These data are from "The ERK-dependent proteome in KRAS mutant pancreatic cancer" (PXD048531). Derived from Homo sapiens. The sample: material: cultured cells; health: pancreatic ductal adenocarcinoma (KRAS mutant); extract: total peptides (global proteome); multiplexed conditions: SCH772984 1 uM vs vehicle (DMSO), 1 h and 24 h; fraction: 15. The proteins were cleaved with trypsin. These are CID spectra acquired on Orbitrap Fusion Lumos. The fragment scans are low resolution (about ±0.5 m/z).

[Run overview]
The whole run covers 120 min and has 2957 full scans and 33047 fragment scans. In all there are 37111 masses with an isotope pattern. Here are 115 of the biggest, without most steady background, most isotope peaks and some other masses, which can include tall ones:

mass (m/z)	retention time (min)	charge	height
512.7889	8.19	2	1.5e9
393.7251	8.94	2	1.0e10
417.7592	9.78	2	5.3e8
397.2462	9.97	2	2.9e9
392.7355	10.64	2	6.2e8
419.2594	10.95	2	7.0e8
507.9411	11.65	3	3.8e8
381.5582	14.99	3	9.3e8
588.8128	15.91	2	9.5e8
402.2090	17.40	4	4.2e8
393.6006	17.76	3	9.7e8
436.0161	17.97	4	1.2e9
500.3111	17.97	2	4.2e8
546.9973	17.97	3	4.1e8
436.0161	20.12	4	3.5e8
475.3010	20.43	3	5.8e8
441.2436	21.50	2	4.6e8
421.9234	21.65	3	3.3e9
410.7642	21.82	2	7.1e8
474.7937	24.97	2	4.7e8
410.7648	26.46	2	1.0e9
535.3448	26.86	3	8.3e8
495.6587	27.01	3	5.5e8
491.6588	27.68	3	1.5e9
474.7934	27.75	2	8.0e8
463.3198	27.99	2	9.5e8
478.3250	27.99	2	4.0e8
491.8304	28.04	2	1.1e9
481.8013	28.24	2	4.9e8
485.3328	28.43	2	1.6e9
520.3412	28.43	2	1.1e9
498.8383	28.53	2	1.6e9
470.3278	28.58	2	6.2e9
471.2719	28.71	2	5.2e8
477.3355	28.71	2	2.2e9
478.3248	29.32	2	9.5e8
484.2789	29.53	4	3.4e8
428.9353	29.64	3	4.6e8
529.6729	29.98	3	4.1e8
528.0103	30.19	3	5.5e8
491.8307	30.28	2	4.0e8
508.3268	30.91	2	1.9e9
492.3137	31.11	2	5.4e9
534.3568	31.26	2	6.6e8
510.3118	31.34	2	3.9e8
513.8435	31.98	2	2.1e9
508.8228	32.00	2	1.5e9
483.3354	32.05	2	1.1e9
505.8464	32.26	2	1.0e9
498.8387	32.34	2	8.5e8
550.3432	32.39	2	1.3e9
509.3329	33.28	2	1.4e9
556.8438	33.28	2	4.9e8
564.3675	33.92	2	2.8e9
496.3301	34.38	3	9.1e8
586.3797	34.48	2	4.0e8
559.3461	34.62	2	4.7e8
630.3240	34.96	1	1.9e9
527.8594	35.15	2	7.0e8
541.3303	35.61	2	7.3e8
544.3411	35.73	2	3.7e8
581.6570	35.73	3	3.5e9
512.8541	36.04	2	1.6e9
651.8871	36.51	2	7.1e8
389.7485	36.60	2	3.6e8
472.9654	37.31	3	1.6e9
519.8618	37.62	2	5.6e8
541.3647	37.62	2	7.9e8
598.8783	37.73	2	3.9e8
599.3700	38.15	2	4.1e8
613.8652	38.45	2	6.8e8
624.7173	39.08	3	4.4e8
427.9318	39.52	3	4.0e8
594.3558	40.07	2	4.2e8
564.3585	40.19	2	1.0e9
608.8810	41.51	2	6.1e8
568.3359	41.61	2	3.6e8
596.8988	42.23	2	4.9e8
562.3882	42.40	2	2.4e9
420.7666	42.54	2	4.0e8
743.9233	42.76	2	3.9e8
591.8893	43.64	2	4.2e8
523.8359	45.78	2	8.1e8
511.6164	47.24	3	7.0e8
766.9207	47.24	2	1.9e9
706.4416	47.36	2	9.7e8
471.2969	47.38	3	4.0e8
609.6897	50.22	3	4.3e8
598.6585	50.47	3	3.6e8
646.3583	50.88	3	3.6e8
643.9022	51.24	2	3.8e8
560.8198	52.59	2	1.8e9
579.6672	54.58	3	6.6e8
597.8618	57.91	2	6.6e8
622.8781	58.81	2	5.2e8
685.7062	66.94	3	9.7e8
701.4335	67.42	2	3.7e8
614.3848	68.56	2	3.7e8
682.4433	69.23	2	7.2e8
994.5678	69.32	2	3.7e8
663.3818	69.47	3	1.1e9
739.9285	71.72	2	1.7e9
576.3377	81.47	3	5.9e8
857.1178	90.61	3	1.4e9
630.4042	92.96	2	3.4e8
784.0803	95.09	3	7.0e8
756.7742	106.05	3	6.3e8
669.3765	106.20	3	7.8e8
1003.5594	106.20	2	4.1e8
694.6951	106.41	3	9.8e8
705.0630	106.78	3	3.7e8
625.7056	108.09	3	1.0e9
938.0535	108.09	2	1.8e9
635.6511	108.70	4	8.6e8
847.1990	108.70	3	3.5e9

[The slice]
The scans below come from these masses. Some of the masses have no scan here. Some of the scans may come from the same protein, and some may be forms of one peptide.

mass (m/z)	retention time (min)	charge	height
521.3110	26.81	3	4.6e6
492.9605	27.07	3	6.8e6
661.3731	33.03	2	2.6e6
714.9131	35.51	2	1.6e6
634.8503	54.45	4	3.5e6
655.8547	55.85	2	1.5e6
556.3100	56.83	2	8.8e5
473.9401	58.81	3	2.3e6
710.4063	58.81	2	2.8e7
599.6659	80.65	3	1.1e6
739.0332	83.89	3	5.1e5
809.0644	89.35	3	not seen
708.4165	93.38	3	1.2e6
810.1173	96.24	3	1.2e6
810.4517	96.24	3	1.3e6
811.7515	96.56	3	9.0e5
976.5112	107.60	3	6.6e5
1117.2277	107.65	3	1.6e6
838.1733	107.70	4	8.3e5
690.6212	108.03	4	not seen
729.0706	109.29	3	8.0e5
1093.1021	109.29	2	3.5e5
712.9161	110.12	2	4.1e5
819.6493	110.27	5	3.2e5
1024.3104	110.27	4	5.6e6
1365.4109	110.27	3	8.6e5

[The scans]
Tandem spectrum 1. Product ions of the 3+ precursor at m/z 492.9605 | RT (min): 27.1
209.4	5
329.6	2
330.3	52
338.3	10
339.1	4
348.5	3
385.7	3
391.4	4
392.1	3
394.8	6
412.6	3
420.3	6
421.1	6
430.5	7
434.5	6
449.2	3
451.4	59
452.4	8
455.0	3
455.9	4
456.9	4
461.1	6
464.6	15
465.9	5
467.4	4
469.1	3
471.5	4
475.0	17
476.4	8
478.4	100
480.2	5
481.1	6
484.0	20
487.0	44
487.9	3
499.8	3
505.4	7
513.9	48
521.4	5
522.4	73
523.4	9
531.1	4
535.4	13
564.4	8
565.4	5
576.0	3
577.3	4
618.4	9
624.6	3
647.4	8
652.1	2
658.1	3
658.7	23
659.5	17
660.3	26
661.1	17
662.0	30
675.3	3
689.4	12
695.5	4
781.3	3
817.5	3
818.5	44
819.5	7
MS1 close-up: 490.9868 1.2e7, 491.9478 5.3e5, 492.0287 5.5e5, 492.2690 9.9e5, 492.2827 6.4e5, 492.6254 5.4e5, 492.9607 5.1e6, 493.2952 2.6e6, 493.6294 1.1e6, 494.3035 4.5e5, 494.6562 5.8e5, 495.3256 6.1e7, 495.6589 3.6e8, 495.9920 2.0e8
Assignment: [TMTpro]-EAIAEHAK[TMTpro]
Conf.: 99%
Not ruled out: none found
Explained peaks: 478.4: b6++; 522.4: y2+; 451.4: y1+; 330.3: y3++; 513.9: b7++; 818.5: b5+; 689.4: b4+; 618.4: b3+; 523.4: y2+ 13C; 452.4: y1+ 13C; 819.5: b5+ 13C; 394.8: y4++

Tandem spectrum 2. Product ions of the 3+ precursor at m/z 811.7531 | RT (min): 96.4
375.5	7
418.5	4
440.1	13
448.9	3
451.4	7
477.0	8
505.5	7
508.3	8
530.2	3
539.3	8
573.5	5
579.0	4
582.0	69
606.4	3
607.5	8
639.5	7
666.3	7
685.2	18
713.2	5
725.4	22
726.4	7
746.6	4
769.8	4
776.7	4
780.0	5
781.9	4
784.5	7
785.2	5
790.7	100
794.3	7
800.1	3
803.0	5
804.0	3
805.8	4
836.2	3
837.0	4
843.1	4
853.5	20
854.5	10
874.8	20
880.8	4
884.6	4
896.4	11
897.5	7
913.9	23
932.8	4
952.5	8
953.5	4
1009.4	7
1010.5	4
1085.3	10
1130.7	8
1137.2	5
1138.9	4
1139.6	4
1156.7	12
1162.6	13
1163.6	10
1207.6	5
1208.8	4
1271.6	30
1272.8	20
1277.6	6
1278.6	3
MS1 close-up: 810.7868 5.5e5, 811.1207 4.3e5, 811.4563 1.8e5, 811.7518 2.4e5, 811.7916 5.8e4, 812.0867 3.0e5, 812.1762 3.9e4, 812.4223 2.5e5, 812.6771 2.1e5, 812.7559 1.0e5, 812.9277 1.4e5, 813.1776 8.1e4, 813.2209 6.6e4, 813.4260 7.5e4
Assignment: [TMTpro]-DM[Oxidation]VTELFDPLVQGEVQHR
Conf.: 99%
Not ruled out: none found
Explained peaks: 790.7: b11++; 582.0: y10++; 1271.6: b8+; 725.4: y6+; 1272.8: b8+ 13C; 853.5: y7+; 685.2: b9++; 1162.6: y10+; 440.1: y3+; 1156.7: b7+; 896.4: b5+; 854.5: y7+ 13C; 1163.6: y10+ 13C; 952.5: y8+; 666.3: b3+; 1009.4: b6+; 726.4: y6+ 13C; 639.5: y11++; 897.5: b5+ 13C; 1277.6: y11+; 953.5: y8+ 13C; 884.6: y15++; 1010.5: b6+ 13C; 1278.6: y11+ 13C

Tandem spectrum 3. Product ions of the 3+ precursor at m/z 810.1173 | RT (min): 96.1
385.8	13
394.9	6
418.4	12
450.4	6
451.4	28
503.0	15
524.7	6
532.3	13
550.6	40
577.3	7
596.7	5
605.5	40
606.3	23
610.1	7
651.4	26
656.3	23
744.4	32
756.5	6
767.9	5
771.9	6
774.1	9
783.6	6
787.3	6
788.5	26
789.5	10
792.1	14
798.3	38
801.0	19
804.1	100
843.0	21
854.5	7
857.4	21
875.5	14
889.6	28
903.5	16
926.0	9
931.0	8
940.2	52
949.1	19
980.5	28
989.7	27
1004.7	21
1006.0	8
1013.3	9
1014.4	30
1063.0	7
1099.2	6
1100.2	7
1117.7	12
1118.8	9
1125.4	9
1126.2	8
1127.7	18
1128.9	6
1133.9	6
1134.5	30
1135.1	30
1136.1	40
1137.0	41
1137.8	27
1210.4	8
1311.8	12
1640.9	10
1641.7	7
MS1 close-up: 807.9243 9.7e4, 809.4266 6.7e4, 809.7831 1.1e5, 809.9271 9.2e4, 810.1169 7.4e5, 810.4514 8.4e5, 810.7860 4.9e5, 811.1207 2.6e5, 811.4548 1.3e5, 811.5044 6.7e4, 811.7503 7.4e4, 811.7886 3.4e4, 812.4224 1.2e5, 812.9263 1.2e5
Assignment: [TMTpro]-LNPDLFITGSYDHTVK[TMTpro]
Conf.: 99%
Not ruled out: none found
Explained peaks: 804.1: precursor-H2O+++; 940.2: b14++; 550.6: y2+; 744.4: b4+; 980.5: b15-H2O++; 889.6: b13++; 451.4: y1+; 989.7: b15++; 651.4: y3+; 788.5: y4+; 656.3: y9++; 1004.7: b6+; 843.0: y12++; 857.4: b5+; 949.1: y14++; 903.5: y5+; 503.0: b6++; 532.3: b2+; 1117.7: b7+; 1311.8: y9+; 418.4: b1+; 1640.9: b12+; 789.5: y4+ 13C; 1118.8: b7+ 13C; 1006.0: y15++; 931.0: b14-H2O++; 610.1: b8++; 577.3: y7++; 1641.7: b12+ 13C; 394.9: y4++

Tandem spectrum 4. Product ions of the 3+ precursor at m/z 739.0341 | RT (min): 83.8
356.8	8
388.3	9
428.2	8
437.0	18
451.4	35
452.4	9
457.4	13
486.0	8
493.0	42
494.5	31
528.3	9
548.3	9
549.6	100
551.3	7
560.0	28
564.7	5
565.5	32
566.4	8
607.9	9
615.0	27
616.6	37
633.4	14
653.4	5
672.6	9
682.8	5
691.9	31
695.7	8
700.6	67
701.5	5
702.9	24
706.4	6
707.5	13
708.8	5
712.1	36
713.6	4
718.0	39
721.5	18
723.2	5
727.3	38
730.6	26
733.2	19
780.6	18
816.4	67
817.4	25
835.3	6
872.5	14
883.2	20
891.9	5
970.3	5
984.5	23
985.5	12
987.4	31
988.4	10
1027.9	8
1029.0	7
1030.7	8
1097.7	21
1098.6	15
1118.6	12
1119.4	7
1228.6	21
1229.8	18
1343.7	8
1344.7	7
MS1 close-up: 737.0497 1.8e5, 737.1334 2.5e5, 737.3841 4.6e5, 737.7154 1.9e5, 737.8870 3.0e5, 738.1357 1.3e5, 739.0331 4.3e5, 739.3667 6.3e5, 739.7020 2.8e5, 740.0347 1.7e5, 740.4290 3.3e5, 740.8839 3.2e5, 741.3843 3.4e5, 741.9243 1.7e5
Assignment: [TMTpro]-FSGGYPALMDC[Carbamidomethyl]M[Oxidation]NK[TMTpro]
Conf.: 99%
Not ruled out: none found
Explained peaks: 549.6: b8++; 700.6: y9++; 816.4: b5+; 493.0: b7++; 616.6: y7++; 712.1: y3+; 451.4: y1+; 565.5: y2+; 494.5: y5++; 987.4: y5+; 560.0: y6++; 615.0: b9++; 817.4: b5+ 13C; 984.5: b7+; 1097.7: b8+; 1228.6: b9+; 883.2: b13++; 733.2: precursor-H2O+++; 437.0: y4++; 1229.8: b9+ 13C; 1098.6: b8+ 13C; 872.5: y4+; 457.4: b6++; 985.5: b7+ 13C; 1118.6: y6+; 988.4: y5+ 13C; 672.6: b10++; 548.3: y2-NH3+; 1343.7: b10+; 566.4: y2+ 13C; 356.8: y3++; 1119.4: y6+ 13C; 1344.7: b10+ 13C; 653.4: b4+

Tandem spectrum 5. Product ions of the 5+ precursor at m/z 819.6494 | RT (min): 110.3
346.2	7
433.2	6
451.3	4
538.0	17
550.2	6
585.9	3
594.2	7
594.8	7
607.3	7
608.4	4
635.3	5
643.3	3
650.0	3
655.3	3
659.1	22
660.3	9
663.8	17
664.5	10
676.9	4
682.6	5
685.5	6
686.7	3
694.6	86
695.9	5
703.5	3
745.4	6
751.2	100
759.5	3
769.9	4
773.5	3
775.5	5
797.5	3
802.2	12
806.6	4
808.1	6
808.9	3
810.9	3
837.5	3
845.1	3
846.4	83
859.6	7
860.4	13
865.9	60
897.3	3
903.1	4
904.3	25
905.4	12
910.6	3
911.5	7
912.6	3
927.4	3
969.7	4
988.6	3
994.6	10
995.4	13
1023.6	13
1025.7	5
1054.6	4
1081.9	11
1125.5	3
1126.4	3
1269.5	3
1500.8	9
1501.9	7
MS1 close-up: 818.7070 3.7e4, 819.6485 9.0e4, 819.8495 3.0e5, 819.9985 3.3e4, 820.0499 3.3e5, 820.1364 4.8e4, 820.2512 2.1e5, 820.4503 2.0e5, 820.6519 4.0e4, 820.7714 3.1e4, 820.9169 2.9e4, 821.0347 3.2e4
Assignment: [TMTpro]-VLDLSGNALEALPPGQGLGPAEPPGLPQLQSLNLSGNR
Conf.: 90%
Not ruled out: none found
Explained peaks: 751.2: b12++; 694.6: b11++; 846.4: y16++; 659.1: b10++; 663.8: y12++; 538.0: b8++; 860.4: y8+; 994.6: y19++; 1500.8: b12+; 346.2: y3+; 1501.9: b12+ 13C; 745.4: b4+; 433.2: y4+; 910.6: y17++; 773.5: y7+; 797.5: y15++; 643.3: y6-NH3+; 988.6: y9+

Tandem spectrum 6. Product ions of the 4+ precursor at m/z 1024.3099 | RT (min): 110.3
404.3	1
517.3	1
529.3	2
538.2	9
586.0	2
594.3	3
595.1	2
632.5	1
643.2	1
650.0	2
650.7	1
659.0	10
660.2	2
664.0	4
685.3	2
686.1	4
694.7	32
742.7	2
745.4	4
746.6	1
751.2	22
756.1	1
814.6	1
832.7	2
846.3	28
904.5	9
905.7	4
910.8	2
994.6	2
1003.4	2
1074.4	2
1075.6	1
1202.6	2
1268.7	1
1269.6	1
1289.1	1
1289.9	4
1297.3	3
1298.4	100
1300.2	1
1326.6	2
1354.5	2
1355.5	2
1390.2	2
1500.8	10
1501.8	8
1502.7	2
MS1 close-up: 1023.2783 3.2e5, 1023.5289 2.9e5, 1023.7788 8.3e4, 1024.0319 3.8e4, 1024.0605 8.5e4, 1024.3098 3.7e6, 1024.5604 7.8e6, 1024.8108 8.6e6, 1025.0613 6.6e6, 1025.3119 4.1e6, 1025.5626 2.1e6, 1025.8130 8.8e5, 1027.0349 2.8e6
Same neutral mass as scan 5, in a different charge state and at about the same time. The peaks in common include scan 5's b4+, b8++, b10++, b11++, b12+, b12++, y12++ and y16++.
Assignment: [TMTpro]-VLDLSGNALEALPPGQGLGPAEPPGLPQLQSLNLSGNR
Conf.: 90%
Not ruled out: none found
Explained peaks: 694.7: b11++; 846.3: y16++; 751.2: b12++; 1500.8: b12+; 659.0: b10++; 538.2: b8++; 664.0: y12++; 745.4: b4+; 594.3: b9++; 1354.5: y27++; 832.7: b5+; 746.6: b4+ 13C

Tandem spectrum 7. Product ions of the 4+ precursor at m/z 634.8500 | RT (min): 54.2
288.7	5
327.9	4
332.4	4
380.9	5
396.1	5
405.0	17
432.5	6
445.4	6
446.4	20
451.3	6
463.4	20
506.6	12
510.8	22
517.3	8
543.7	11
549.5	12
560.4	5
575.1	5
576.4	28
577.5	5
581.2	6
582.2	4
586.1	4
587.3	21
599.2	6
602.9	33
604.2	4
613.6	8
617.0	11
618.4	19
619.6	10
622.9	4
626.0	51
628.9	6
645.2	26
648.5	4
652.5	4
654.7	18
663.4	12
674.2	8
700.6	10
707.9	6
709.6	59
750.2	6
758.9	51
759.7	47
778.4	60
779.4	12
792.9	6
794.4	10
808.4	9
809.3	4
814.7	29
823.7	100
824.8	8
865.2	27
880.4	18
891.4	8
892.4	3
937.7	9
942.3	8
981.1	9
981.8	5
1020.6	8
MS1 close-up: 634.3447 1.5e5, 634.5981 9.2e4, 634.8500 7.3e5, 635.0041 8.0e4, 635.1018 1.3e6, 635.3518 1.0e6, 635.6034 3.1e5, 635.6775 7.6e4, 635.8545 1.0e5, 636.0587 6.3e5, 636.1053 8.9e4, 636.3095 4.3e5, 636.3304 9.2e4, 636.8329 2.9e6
Assignment: [TMTpro]-SAISDIEVENRPLPGHTQLR
Conf.: 99%
Not ruled out: none found
Explained peaks: 823.7: y14++; 778.4: b5+; 709.6: y12++; 758.9: y13++; 814.7: y14-H2O++; 576.4: b3+; 865.2: b13++; 645.2: y11++; 587.3: y15+++; 463.4: b2+; 880.4: y15++; 654.7: y17+++ or y5+; 405.0: y7++; 663.4: b4+; 506.6: y13+++; 779.4: b5+ 13C; 549.5: y14+++; 700.6: y12-H2O++; 808.4: y7+; 937.7: y16++; 981.1: y17++; 891.4: b6+; 942.3: b15++; 517.3: y4+; 1020.6: b7+; 577.5: b3+ 13C; 809.3: y7+ 13C; 327.9: y5++; 892.4: b6+ 13C

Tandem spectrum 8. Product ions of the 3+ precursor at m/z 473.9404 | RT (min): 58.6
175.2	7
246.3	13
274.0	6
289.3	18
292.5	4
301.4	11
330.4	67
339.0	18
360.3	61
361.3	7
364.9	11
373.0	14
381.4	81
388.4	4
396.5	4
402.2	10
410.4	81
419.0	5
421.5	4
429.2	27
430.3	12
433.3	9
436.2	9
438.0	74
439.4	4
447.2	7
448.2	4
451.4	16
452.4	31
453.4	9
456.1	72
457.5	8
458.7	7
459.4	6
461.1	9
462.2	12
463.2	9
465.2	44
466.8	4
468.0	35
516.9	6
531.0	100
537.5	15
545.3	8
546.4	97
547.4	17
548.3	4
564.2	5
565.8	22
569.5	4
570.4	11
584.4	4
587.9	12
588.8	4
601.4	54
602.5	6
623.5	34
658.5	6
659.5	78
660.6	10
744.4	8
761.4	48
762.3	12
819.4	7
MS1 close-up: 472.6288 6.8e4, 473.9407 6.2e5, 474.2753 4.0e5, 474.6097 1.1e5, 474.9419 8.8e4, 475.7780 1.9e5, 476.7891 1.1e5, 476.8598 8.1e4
Assignment: [TMTpro]-AGIIC[Carbamidomethyl]QLNAR
Conf.: 99%
Not ruled out: none found
Explained peaks: 531.0: b7++; 546.4: b3+; 381.4: y6++; 410.4: b5++; 659.5: b4+; 438.0: y7++; 360.3: y3+; 601.4: y5+; 761.4: y6+; 468.0: precursor-H2O+++; 623.5: b9++; 547.4: b3+ 13C; 246.3: y2+; 587.9: b8++; 762.3: y6+ 13C; 301.4: y5++; 660.6: b4+ 13C; 433.3: b2+; 744.4: y6-NH3+; 175.2: y1+; 819.4: b5+; 361.3: y3+ 13C; 602.5: y5+ 13C; 584.4: y5-NH3+

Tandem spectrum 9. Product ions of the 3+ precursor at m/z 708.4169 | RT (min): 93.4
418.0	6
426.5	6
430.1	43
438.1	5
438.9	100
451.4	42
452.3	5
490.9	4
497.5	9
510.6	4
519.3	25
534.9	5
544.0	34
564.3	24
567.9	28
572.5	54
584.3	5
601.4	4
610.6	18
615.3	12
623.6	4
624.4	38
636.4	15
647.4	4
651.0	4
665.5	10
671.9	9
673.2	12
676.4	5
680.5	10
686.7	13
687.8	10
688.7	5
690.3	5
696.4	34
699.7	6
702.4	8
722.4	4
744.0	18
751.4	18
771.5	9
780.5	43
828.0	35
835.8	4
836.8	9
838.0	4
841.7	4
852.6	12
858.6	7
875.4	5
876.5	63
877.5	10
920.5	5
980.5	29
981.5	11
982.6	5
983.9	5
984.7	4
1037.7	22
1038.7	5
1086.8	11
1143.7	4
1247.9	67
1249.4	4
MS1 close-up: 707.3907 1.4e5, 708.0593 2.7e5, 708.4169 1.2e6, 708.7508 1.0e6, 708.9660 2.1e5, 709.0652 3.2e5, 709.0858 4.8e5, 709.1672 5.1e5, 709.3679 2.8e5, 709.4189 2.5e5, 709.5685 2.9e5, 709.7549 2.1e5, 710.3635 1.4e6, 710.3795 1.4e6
Assignment: [TMTpro]-DFIATQGPLPNTLK[TMTpro]
Conf.: 99%
Not ruled out: none found
Explained peaks: 438.9: y5++; 1247.9: b9+; 876.5: y5+; 572.5: y8++; 780.5: b12++; 451.4: y1+; 624.4: b9++; 828.0: b13-H2O++; 544.0: y7++; 980.5: b6+; 567.9: b8++; 519.3: b7++; 564.3: y2+; 1037.7: b7+; 751.4: b4+; 636.4: y9++; 673.2: b10++; 615.3: b9-H2O++; 852.6: b5+ or y13++; 981.5: b6+ 13C; 1086.8: y7+; 877.5: y5+ 13C; 680.5: b3+; 665.5: y3+; 836.8: b13++; 771.5: b12-H2O++; 858.6: y5-H2O+; 1038.7: b7+ 13C; 452.3: y1+ 13C; 1143.7: y8+; 722.4: y11++; 647.4: y3-H2O+

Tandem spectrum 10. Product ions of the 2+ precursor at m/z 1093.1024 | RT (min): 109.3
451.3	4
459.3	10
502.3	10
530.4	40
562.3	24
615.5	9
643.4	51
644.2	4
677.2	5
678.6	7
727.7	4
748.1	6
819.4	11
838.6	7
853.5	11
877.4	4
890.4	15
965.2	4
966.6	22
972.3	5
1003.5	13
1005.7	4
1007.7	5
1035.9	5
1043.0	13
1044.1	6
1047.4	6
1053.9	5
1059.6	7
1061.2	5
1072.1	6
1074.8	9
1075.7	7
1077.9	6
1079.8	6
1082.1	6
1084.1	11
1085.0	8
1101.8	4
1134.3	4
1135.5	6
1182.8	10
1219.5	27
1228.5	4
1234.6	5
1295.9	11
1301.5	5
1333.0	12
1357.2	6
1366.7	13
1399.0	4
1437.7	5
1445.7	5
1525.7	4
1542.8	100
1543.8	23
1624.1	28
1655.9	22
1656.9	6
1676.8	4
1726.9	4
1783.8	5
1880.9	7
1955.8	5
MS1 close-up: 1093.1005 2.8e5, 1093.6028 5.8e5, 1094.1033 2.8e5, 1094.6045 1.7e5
Assignment: [TMTpro]-PGALPLLSELAAADNC[Carbamidomethyl]LR
Conf.: 99%
Not ruled out: none found
Explained peaks: 1542.8: y14+; 643.4: b4+; 530.4: b3+; 1624.1: b14+; 1219.5: y11+; 562.3: y4+; 1543.8: y14+ 13C; 1655.9: y15+; 966.6: b7+; 890.4: y8+; 1003.5: y9+; 1366.7: b11+; 1084.1: precursor-H2O++; 819.4: y7+; 853.5: b6+; 1295.9: b10+; 1182.8: b9+; 502.3: a3+ or y9++; 459.3: b2+; 615.5: a4+; 1880.9: b16-NH3+; 1656.9: y15+ 13C; 677.2: y5+; 1437.7: b12+; 1445.7: y13+; 1053.9: b8+; 1783.8: y17+; 1726.9: y16+; 1525.7: y14-NH3+

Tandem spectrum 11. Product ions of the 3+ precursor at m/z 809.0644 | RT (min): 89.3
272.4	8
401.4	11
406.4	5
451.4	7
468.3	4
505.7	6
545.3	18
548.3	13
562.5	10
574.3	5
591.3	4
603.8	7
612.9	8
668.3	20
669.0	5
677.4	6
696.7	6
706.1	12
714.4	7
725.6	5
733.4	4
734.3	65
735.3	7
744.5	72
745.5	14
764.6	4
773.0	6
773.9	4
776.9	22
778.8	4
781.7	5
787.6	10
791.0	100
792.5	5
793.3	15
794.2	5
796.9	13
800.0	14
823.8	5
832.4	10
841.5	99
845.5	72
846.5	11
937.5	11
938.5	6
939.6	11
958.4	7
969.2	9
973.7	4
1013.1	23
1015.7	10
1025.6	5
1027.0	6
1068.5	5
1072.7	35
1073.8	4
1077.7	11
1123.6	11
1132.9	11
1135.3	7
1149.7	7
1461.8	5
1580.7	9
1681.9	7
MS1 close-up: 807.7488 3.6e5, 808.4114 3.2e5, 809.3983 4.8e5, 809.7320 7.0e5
Assignment: [TMTpro]-TGQGC[Carbamidomethyl]EWTEGGITPVFEPR
Conf.: 99%
Not ruled out: none found
Explained peaks: 791.0: b12++; 841.5: b13++; 744.5: y6+; 845.5: y7+; 734.3: b11++; 1072.7: y10+; 1013.1: b16++; 668.3: b9-H2O++; 745.5: y6+ 13C; 548.3: y4+; 706.1: b10++; 846.5: y7+ 13C; 1123.6: b7+; 401.4: y3+; 937.5: b6+; 939.6: b15++; 1077.7: b17++; 1015.7: y9+; 832.4: b13-H2O++; 562.5: b7++; 1580.7: b12+; 272.4: y2+; 612.9: b8++; 1681.9: b13+; 677.4: b9++; 938.5: b6+ 13C; 1068.5: b17-H2O++; 725.6: b11-H2O++; 406.4: b1+; 1073.8: y10+ 13C; 591.3: b3+

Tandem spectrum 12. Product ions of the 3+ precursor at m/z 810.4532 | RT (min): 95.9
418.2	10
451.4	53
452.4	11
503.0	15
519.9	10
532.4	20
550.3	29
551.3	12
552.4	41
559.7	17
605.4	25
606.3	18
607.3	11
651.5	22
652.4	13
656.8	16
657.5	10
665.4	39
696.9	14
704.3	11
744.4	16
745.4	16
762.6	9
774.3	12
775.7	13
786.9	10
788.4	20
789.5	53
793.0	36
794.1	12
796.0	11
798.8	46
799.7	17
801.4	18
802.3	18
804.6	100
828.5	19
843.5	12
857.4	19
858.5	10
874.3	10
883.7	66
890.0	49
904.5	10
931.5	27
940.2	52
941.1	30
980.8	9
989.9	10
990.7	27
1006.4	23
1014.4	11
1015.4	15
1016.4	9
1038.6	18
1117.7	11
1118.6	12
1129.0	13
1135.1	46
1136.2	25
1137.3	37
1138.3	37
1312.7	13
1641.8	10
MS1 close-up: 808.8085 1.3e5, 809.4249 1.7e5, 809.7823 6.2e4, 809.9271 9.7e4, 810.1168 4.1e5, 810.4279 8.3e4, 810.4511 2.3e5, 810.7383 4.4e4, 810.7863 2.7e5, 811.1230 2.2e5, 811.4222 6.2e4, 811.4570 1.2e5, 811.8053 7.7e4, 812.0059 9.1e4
Assignment: [TMTpro]-LNPDLFITGSYDHTVK[TMTpro] isolated at M+1
Conf.: 90%
Not ruled out: [TMTpro]-LN[Deamidated]PDLFITGSYDHTVK[TMTpro] (5%)
Explained peaks under the best match: 451.4: y1+; 940.2: b14++; 550.3: y2+; 1006.4: y15++; 651.5: y3+; 532.4: b2+ or y2-H2O+; 788.4: y4+; 857.4: b5+; 656.8: y9++; 744.4: b4+; 551.3: y2+ 13C; 452.4: y1+ 13C; 1117.7: b7+; 418.2: b1+; 858.5: b5+ 13C; 989.9: b15++; 980.8: b15-H2O++

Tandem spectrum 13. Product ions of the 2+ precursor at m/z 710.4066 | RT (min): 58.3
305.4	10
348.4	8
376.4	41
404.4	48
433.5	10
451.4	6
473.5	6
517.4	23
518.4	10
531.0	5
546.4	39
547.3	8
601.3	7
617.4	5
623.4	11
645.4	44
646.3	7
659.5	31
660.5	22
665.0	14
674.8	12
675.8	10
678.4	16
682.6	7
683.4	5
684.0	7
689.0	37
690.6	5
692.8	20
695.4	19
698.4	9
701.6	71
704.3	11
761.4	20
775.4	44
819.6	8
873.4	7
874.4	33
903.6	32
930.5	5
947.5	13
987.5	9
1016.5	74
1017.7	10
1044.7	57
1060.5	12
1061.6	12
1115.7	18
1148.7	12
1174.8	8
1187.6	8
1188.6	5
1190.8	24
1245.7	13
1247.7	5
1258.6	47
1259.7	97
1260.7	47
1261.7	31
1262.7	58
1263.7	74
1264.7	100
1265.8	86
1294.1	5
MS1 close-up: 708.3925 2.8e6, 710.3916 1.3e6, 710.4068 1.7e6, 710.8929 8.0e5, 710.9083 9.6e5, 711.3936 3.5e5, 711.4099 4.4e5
Same neutral mass as scan 8, in a different charge state and at about the same time. Recurring here: scan 8's b2+, b3+, b4+, b5+, y5+ and y6+.
Assignment: [TMTpro]-AGIIC[Carbamidomethyl]QLNAR
Conf.: 99%
Not ruled out: none found
Explained peaks: 701.6: precursor-H2O++; 1044.7: y9+; 376.4: b1+; 546.4: b3+; 874.4: y7+; 659.5: b4+; 761.4: y6+; 1245.7: b9+; 947.5: b6+; 433.5: b2+; 987.5: y8+; 1174.8: b8+; 819.6: b5+; 348.4: a1+; 547.3: b3+ 13C; 601.3: y5+; 473.5: y4+; 930.5: b6-NH3+

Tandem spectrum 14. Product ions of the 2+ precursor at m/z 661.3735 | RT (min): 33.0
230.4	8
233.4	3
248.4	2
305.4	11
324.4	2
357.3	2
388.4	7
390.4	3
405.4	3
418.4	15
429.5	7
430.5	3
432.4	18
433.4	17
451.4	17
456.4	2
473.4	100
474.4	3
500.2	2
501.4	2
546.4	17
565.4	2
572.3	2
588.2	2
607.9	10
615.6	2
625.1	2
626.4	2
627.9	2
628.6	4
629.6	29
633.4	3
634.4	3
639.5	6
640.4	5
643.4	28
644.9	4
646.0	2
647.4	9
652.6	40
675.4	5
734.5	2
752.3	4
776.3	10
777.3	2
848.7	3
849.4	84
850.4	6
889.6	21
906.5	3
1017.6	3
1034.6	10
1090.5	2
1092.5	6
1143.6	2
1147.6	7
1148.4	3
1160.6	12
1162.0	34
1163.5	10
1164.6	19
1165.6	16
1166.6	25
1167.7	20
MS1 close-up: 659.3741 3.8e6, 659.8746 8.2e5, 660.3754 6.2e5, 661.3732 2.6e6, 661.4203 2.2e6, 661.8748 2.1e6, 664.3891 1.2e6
Assignment: [TMTpro]-QLTSDGQLR
Conf.: 99%
Not ruled out: none found
Explained peaks: 473.4: y4+; 849.4: b5+; 652.6: precursor-H2O++; 629.6: b3-H2O+; 889.6: y8+; 546.4: b2+; 776.3: y7+; 1034.6: b7+; 647.4: b3+; 1147.6: b8+; 850.4: b5+ 13C; 675.4: y6+; 1017.6: b7-NH3+; 474.4: y4+ 13C; 906.5: b6+; 405.4: a1+; 1148.4: b8+ 13C; 734.5: b4+; 777.3: y7+ 13C

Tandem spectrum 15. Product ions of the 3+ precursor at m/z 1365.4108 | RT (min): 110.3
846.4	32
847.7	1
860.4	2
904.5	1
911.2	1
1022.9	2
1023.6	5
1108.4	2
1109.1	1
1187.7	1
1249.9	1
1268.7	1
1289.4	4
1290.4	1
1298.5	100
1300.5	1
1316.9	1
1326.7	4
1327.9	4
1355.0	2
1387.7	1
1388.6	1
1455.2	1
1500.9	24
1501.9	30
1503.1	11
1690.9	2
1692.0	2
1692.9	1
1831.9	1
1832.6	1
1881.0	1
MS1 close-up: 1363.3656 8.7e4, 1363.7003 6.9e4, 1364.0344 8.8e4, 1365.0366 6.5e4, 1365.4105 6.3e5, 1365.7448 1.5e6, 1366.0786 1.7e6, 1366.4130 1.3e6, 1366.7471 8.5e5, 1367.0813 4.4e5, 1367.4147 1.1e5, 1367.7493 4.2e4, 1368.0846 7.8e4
Assignment: [TMTpro]-VLDLSGNALEALPPGQGLGPAEPPGLPQLQSLNLSGNR
Conf.: 60%
Not ruled out: none found
Explained peaks: 846.4: y16++; 1501.9: y30-H2O++; 1500.9: b12+; 1326.7: y12+; 1327.9: y12+ 13C; 1289.4: y26-NH3++; 1690.9: y16+; 1108.4: y22++; 1692.0: y16+ 13C; 1187.7: b9+

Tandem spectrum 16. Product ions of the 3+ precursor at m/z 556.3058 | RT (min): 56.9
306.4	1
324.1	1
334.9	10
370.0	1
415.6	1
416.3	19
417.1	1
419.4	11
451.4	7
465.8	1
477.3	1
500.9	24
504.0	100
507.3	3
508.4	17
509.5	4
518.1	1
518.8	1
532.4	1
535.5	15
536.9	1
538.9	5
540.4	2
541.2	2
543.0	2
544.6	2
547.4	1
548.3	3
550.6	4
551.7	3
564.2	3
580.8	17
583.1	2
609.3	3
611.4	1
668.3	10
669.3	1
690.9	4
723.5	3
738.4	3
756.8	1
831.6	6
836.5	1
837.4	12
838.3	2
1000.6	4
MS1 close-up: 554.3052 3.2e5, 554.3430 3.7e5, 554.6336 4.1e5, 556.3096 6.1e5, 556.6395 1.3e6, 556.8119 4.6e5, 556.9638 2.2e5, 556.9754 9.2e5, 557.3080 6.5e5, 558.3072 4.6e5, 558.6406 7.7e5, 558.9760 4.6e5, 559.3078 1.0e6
Assignment: none found

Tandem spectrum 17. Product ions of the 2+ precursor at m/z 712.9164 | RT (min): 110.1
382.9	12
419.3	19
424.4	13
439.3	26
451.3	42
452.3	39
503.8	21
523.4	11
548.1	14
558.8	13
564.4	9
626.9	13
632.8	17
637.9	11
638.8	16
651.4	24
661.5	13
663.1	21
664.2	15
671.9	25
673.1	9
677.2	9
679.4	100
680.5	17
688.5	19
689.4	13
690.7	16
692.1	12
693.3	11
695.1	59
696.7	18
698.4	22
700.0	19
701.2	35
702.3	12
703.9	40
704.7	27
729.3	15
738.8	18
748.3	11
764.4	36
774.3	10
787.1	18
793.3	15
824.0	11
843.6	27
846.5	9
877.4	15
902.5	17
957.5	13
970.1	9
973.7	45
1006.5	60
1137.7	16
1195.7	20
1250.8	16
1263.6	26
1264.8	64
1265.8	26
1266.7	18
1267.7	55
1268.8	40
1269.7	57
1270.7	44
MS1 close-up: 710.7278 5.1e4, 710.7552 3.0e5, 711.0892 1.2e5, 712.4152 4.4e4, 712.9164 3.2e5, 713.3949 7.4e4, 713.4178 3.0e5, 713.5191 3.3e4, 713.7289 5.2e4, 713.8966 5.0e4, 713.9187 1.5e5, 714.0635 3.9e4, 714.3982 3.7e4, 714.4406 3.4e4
Assignment: [TMTpro]-FAQLLEMLR
Conf.: 99%
Not ruled out: none found
Explained peaks: 1006.5: b6+; 973.7: y8+; 703.9: precursor-H2O++; 764.4: b4+; 651.4: b3+; 419.3: y3+; 902.5: y7+; 1137.7: b7+; 1250.8: b8+; 877.4: b5+; 548.1: y4+; 424.4: a1+; 661.5: y5+; 523.4: b2+; 774.3: y6+

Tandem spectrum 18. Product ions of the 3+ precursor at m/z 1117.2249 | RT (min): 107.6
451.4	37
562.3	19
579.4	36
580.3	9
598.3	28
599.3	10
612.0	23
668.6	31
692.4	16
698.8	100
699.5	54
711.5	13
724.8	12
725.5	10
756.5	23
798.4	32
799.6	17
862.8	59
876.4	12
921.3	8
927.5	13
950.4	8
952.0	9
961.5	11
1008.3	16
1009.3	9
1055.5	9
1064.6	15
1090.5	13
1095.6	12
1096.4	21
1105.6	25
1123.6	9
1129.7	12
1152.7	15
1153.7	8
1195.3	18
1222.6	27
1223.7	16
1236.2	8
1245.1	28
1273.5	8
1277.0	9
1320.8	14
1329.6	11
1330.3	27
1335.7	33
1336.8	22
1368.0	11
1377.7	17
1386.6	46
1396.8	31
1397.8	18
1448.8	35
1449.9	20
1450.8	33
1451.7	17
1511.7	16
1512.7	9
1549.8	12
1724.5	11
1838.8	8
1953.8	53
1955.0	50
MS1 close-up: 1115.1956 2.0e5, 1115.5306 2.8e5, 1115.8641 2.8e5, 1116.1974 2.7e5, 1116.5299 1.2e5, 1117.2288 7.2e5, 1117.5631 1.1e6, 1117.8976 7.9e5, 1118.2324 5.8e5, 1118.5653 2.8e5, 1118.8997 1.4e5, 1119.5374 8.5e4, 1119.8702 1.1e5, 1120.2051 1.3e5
Assignment: [TMTpro]-QNQDAFDVIITDSSDPM[Oxidation]GPAESLFK[TMTpro]
Conf.: 99%
Not ruled out: none found
Explained peaks: 698.8: y10++; 1953.8: b15+; 1955.0: b15+ 13C; 451.4: y1+; 1448.8: b10+; 1335.7: b9+; 798.4: y4+; 668.6: b9++; 1396.8: y10+; 1245.1: y20++; 598.3: y2+; 1222.6: b8+; 612.0: b8++; 756.5: y11++; 1336.8: b9+ 13C; 1449.9: b10+ 13C; 562.3: b7++; 1397.8: y10+ 13C; 799.6: y4+ 13C; 1008.3: y16++ or b6+; 1223.7: b8+ 13C; 1511.7: y11+; 1152.7: y8+; 1064.6: y17++; 711.5: y3+; 927.5: y5+; 1090.5: b17-H2O++; 876.4: b13++; 1095.6: y7+; 1549.8: b11+; 599.3: y2+ 13C; 1277.0: b21++; 1512.7: y11+ 13C; 1123.6: b7+; 1055.5: y17-H2O++; 1153.7: y8+ 13C; 1838.8: b14+; 1236.2: y20-H2O++

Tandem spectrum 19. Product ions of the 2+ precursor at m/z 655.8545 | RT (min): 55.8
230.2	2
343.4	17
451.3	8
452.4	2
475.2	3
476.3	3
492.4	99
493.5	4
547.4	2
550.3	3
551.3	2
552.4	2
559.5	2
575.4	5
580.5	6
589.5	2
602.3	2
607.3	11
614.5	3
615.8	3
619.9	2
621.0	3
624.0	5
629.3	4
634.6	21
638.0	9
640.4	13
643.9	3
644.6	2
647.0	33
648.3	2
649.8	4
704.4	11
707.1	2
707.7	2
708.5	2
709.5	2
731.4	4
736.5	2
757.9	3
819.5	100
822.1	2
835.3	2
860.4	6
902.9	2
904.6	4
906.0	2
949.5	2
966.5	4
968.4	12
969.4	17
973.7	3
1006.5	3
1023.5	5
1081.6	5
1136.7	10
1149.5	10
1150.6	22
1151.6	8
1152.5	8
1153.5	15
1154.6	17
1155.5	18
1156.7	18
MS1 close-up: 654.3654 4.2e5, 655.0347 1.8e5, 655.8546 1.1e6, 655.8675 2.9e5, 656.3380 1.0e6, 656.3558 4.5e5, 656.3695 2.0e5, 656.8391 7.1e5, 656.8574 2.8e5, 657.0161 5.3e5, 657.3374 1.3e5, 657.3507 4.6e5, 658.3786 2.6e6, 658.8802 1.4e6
Assignment: [TMTpro]-GNVEDFGLR
Conf.: 99%
Not ruled out: none found
Explained peaks: 819.5: b5+; 492.4: y4+; 647.0: precursor-H2O++; 704.4: b4+; 607.3: y5+; 1136.7: b8+; 575.4: b3+; 1023.5: b7+; 966.5: b6+; 493.5: y4+ 13C; 1006.5: b7-NH3+; 476.3: b2+; 589.5: y5-H2O+; 736.5: y6+; 547.4: a3+

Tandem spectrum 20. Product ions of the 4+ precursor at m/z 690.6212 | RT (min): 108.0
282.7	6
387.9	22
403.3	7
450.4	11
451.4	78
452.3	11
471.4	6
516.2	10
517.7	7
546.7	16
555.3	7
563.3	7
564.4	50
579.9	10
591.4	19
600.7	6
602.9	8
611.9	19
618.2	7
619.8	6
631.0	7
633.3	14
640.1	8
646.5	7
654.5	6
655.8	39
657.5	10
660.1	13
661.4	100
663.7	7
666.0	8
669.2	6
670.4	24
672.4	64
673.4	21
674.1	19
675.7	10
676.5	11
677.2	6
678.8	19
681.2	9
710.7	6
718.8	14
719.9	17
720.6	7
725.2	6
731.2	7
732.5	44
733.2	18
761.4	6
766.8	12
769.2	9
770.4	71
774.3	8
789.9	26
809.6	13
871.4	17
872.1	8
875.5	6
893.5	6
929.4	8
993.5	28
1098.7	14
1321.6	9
Assignment: [TMTpro]-NVDM[Oxidation]LSELVQEYDEPILK[TMTpro]
Conf.: 99%
Not ruled out: none found
Explained peaks: 661.4: b9++; 451.4: y1+; 564.4: y2+; 655.8: y8++; 993.5: b14++; 789.9: b11++; 387.9: y4++; 591.4: y7++; 611.9: b8++; 719.9: y9++; 871.4: b12++; 633.3: b3+; 1098.7: b16++; 452.3: y1+ 13C; 1321.6: b9+; 774.3: y4+; 893.5: b5+; 282.7: y2++; 875.5: b5-H2O+

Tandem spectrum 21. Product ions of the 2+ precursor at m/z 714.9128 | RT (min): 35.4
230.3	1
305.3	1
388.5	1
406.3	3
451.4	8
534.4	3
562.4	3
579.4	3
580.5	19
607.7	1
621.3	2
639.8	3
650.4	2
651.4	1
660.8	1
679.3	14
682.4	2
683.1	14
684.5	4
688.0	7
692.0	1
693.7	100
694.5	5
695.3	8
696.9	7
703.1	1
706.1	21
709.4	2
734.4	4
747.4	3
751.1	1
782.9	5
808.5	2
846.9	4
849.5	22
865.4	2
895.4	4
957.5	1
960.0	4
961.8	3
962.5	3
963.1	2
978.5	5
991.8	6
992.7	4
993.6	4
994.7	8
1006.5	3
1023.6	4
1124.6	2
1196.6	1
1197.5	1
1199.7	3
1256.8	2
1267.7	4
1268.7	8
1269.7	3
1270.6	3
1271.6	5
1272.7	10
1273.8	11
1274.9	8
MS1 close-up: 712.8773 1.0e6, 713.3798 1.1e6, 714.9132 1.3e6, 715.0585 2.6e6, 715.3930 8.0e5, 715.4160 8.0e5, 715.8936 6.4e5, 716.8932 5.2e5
Assignment: [TMTpro]-TQSLDEK[TMTpro]
Conf.: 99%
Not ruled out: none found
Explained peaks: 849.5: b5+; 706.1: precursor-H2O++; 580.5: y2+; 451.4: y1+; 695.3: y3+; 978.5: b6+; 895.4: y5+; 1023.6: y6+; 734.4: b4+; 534.4: b2+; 1006.5: y6-NH3+; 562.4: y2-H2O+; 406.3: b1+; 621.3: b3+; 808.5: y4+

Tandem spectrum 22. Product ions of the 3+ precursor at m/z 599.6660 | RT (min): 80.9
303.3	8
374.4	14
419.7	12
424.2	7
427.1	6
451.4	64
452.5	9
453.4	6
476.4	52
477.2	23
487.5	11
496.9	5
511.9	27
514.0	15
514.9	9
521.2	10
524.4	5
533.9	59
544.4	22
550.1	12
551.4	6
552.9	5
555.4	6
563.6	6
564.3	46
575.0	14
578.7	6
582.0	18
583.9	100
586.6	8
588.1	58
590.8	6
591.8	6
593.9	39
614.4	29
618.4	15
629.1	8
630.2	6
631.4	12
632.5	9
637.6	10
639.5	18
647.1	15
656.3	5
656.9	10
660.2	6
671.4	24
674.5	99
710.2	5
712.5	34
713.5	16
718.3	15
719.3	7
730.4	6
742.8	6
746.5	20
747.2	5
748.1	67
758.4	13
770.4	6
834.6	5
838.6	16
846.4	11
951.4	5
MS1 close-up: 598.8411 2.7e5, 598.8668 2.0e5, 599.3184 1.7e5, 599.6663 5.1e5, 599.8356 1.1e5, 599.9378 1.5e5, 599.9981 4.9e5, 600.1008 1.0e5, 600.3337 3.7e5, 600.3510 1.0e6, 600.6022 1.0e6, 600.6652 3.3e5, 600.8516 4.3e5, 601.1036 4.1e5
Assignment: [TMTpro]-IQEYLQSSGLAQR
Conf.: 90%
Not ruled out: none found
Explained peaks: 583.9: b7++; 748.1: b11++; 593.9: precursor-H2O+++; 712.5: b10++; 544.4: y5+; 838.6: b4+; 718.3: y7+; 647.1: b9-H2O++; 575.0: b7-H2O++; 374.4: y3+; 631.4: y6+; 487.5: y4+; 846.4: y8+; 303.3: y2+; 719.3: y7+ 13C

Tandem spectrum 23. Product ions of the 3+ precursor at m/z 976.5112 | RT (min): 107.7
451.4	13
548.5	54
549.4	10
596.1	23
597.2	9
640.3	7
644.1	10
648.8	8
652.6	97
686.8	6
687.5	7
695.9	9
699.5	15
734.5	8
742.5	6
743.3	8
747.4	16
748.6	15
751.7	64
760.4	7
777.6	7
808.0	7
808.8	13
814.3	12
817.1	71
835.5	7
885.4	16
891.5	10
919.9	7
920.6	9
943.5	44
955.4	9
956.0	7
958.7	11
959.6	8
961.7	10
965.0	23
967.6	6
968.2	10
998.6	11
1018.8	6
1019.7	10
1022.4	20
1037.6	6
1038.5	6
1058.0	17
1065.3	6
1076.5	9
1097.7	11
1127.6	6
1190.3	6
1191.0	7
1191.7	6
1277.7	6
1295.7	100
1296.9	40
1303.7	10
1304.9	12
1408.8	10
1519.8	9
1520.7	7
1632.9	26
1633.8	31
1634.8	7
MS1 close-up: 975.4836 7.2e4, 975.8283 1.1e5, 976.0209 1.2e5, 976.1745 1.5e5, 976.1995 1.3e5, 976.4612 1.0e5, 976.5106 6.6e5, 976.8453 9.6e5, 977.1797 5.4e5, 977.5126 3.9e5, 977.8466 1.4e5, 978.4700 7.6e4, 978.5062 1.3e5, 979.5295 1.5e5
Assignment: [TMTpro]-TLDLSNNQLSEIPAELADC[Trioxidation]PK[TMTpro]
Conf.: 90%
Not ruled out: none found
Explained peaks: 1295.7: y9+; 652.6: b9++; 817.1: b12++; 751.7: b11-H2O++; 548.5: y2+; 1296.9: y9+ 13C; 1633.8: b12+ 13C; 1632.9: b12+; 596.1: b8++; 1022.4: b16++; 1058.0: b17++; 747.4: b4+; 885.4: y5+; 699.5: y3+; 451.4: y1+; 814.3: y4+; 998.6: y6+; 1303.7: b9+; 1408.8: y10+; 549.4: y2+ 13C; 920.6: a6+; 1519.8: b11+; 695.9: b10++ or y10-H2O++; 808.0: b12-H2O++; 1520.7: b11+ 13C; 1277.7: y9-H2O+; 1127.6: y7+

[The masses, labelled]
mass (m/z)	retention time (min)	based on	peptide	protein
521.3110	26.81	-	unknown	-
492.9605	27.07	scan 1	[TMTpro]-EAIAEHAK[TMTpro]	PREPL
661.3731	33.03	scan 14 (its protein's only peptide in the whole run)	[TMTpro]-QLTSDGQLR	ENOSF1 (rests on one peptide)
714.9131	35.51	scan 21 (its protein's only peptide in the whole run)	[TMTpro]-TQSLDEK[TMTpro]	PRR11 (rests on one peptide)
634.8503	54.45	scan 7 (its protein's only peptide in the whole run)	[TMTpro]-SAISDIEVENRPLPGHTQLR	VARS2 (rests on one peptide)
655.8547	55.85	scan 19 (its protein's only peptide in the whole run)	[TMTpro]-GNVEDFGLR	MIGA1 (rests on one peptide)
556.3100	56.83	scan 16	unknown	-
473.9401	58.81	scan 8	[TMTpro]-AGIIC[Carbamidomethyl]QLNAR	MCM4
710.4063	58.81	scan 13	[TMTpro]-AGIIC[Carbamidomethyl]QLNAR	MCM4
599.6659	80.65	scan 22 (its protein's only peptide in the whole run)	[TMTpro]-IQEYLQSSGLAQR	HTT (rests on one peptide)
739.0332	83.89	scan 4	[TMTpro]-FSGGYPALMDC[Carbamidomethyl]M[Oxidation]NK[TMTpro]	NIPSNAP1
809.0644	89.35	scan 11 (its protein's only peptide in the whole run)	[TMTpro]-TGQGC[Carbamidomethyl]EWTEGGITPVFEPR	SHPK (rests on one peptide)
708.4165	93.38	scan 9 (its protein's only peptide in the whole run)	[TMTpro]-DFIATQGPLPNTLK[TMTpro]	PTPRJ (rests on one peptide)
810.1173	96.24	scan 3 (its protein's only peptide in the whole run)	[TMTpro]-LNPDLFITGSYDHTVK[TMTpro]	UTP15 (rests on one peptide)
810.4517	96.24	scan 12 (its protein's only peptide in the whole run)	[TMTpro]-LNPDLFITGSYDHTVK[TMTpro] isolated at M+1	UTP15 (rests on one peptide)
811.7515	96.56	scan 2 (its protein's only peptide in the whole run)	[TMTpro]-DM[Oxidation]VTELFDPLVQGEVQHR	GON7 (rests on one peptide)
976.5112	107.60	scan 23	[TMTpro]-TLDLSNNQLSEIPAELADC[Trioxidation]PK[TMTpro]	LRRC47
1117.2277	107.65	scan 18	[TMTpro]-QNQDAFDVIITDSSDPM[Oxidation]GPAESLFK[TMTpro]	SRM
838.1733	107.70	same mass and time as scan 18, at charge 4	[TMTpro]-QNQDAFDVIITDSSDPM[Oxidation]GPAESLFK[TMTpro]	SRM
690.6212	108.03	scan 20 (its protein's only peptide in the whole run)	[TMTpro]-NVDM[Oxidation]LSELVQEYDEPILK[TMTpro]	NAP1L4 (rests on one peptide)
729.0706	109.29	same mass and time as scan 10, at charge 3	[TMTpro]-PGALPLLSELAAADNC[Carbamidomethyl]LR	LRRC47
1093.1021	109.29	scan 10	[TMTpro]-PGALPLLSELAAADNC[Carbamidomethyl]LR	LRRC47
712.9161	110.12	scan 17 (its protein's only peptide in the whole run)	[TMTpro]-FAQLLEMLR	SGSH (rests on one peptide)
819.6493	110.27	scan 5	[TMTpro]-VLDLSGNALEALPPGQGLGPAEPPGLPQLQSLNLSGNR	LRRC47
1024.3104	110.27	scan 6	[TMTpro]-VLDLSGNALEALPPGQGLGPAEPPGLPQLQSLNLSGNR	LRRC47
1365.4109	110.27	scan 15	[TMTpro]-VLDLSGNALEALPPGQGLGPAEPPGLPQLQSLNLSGNR (uncertain)	LRRC47, if the peptide is right

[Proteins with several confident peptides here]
- Scans 5, 6, 10 and 23: 3 peptides of Leucine-rich repeat-containing protein 47 (LRRC47, Q8N1G4). These scans cover residues 103-140, 175-192 and 206-226 of its 583 residues. Scan 15 may belong here too.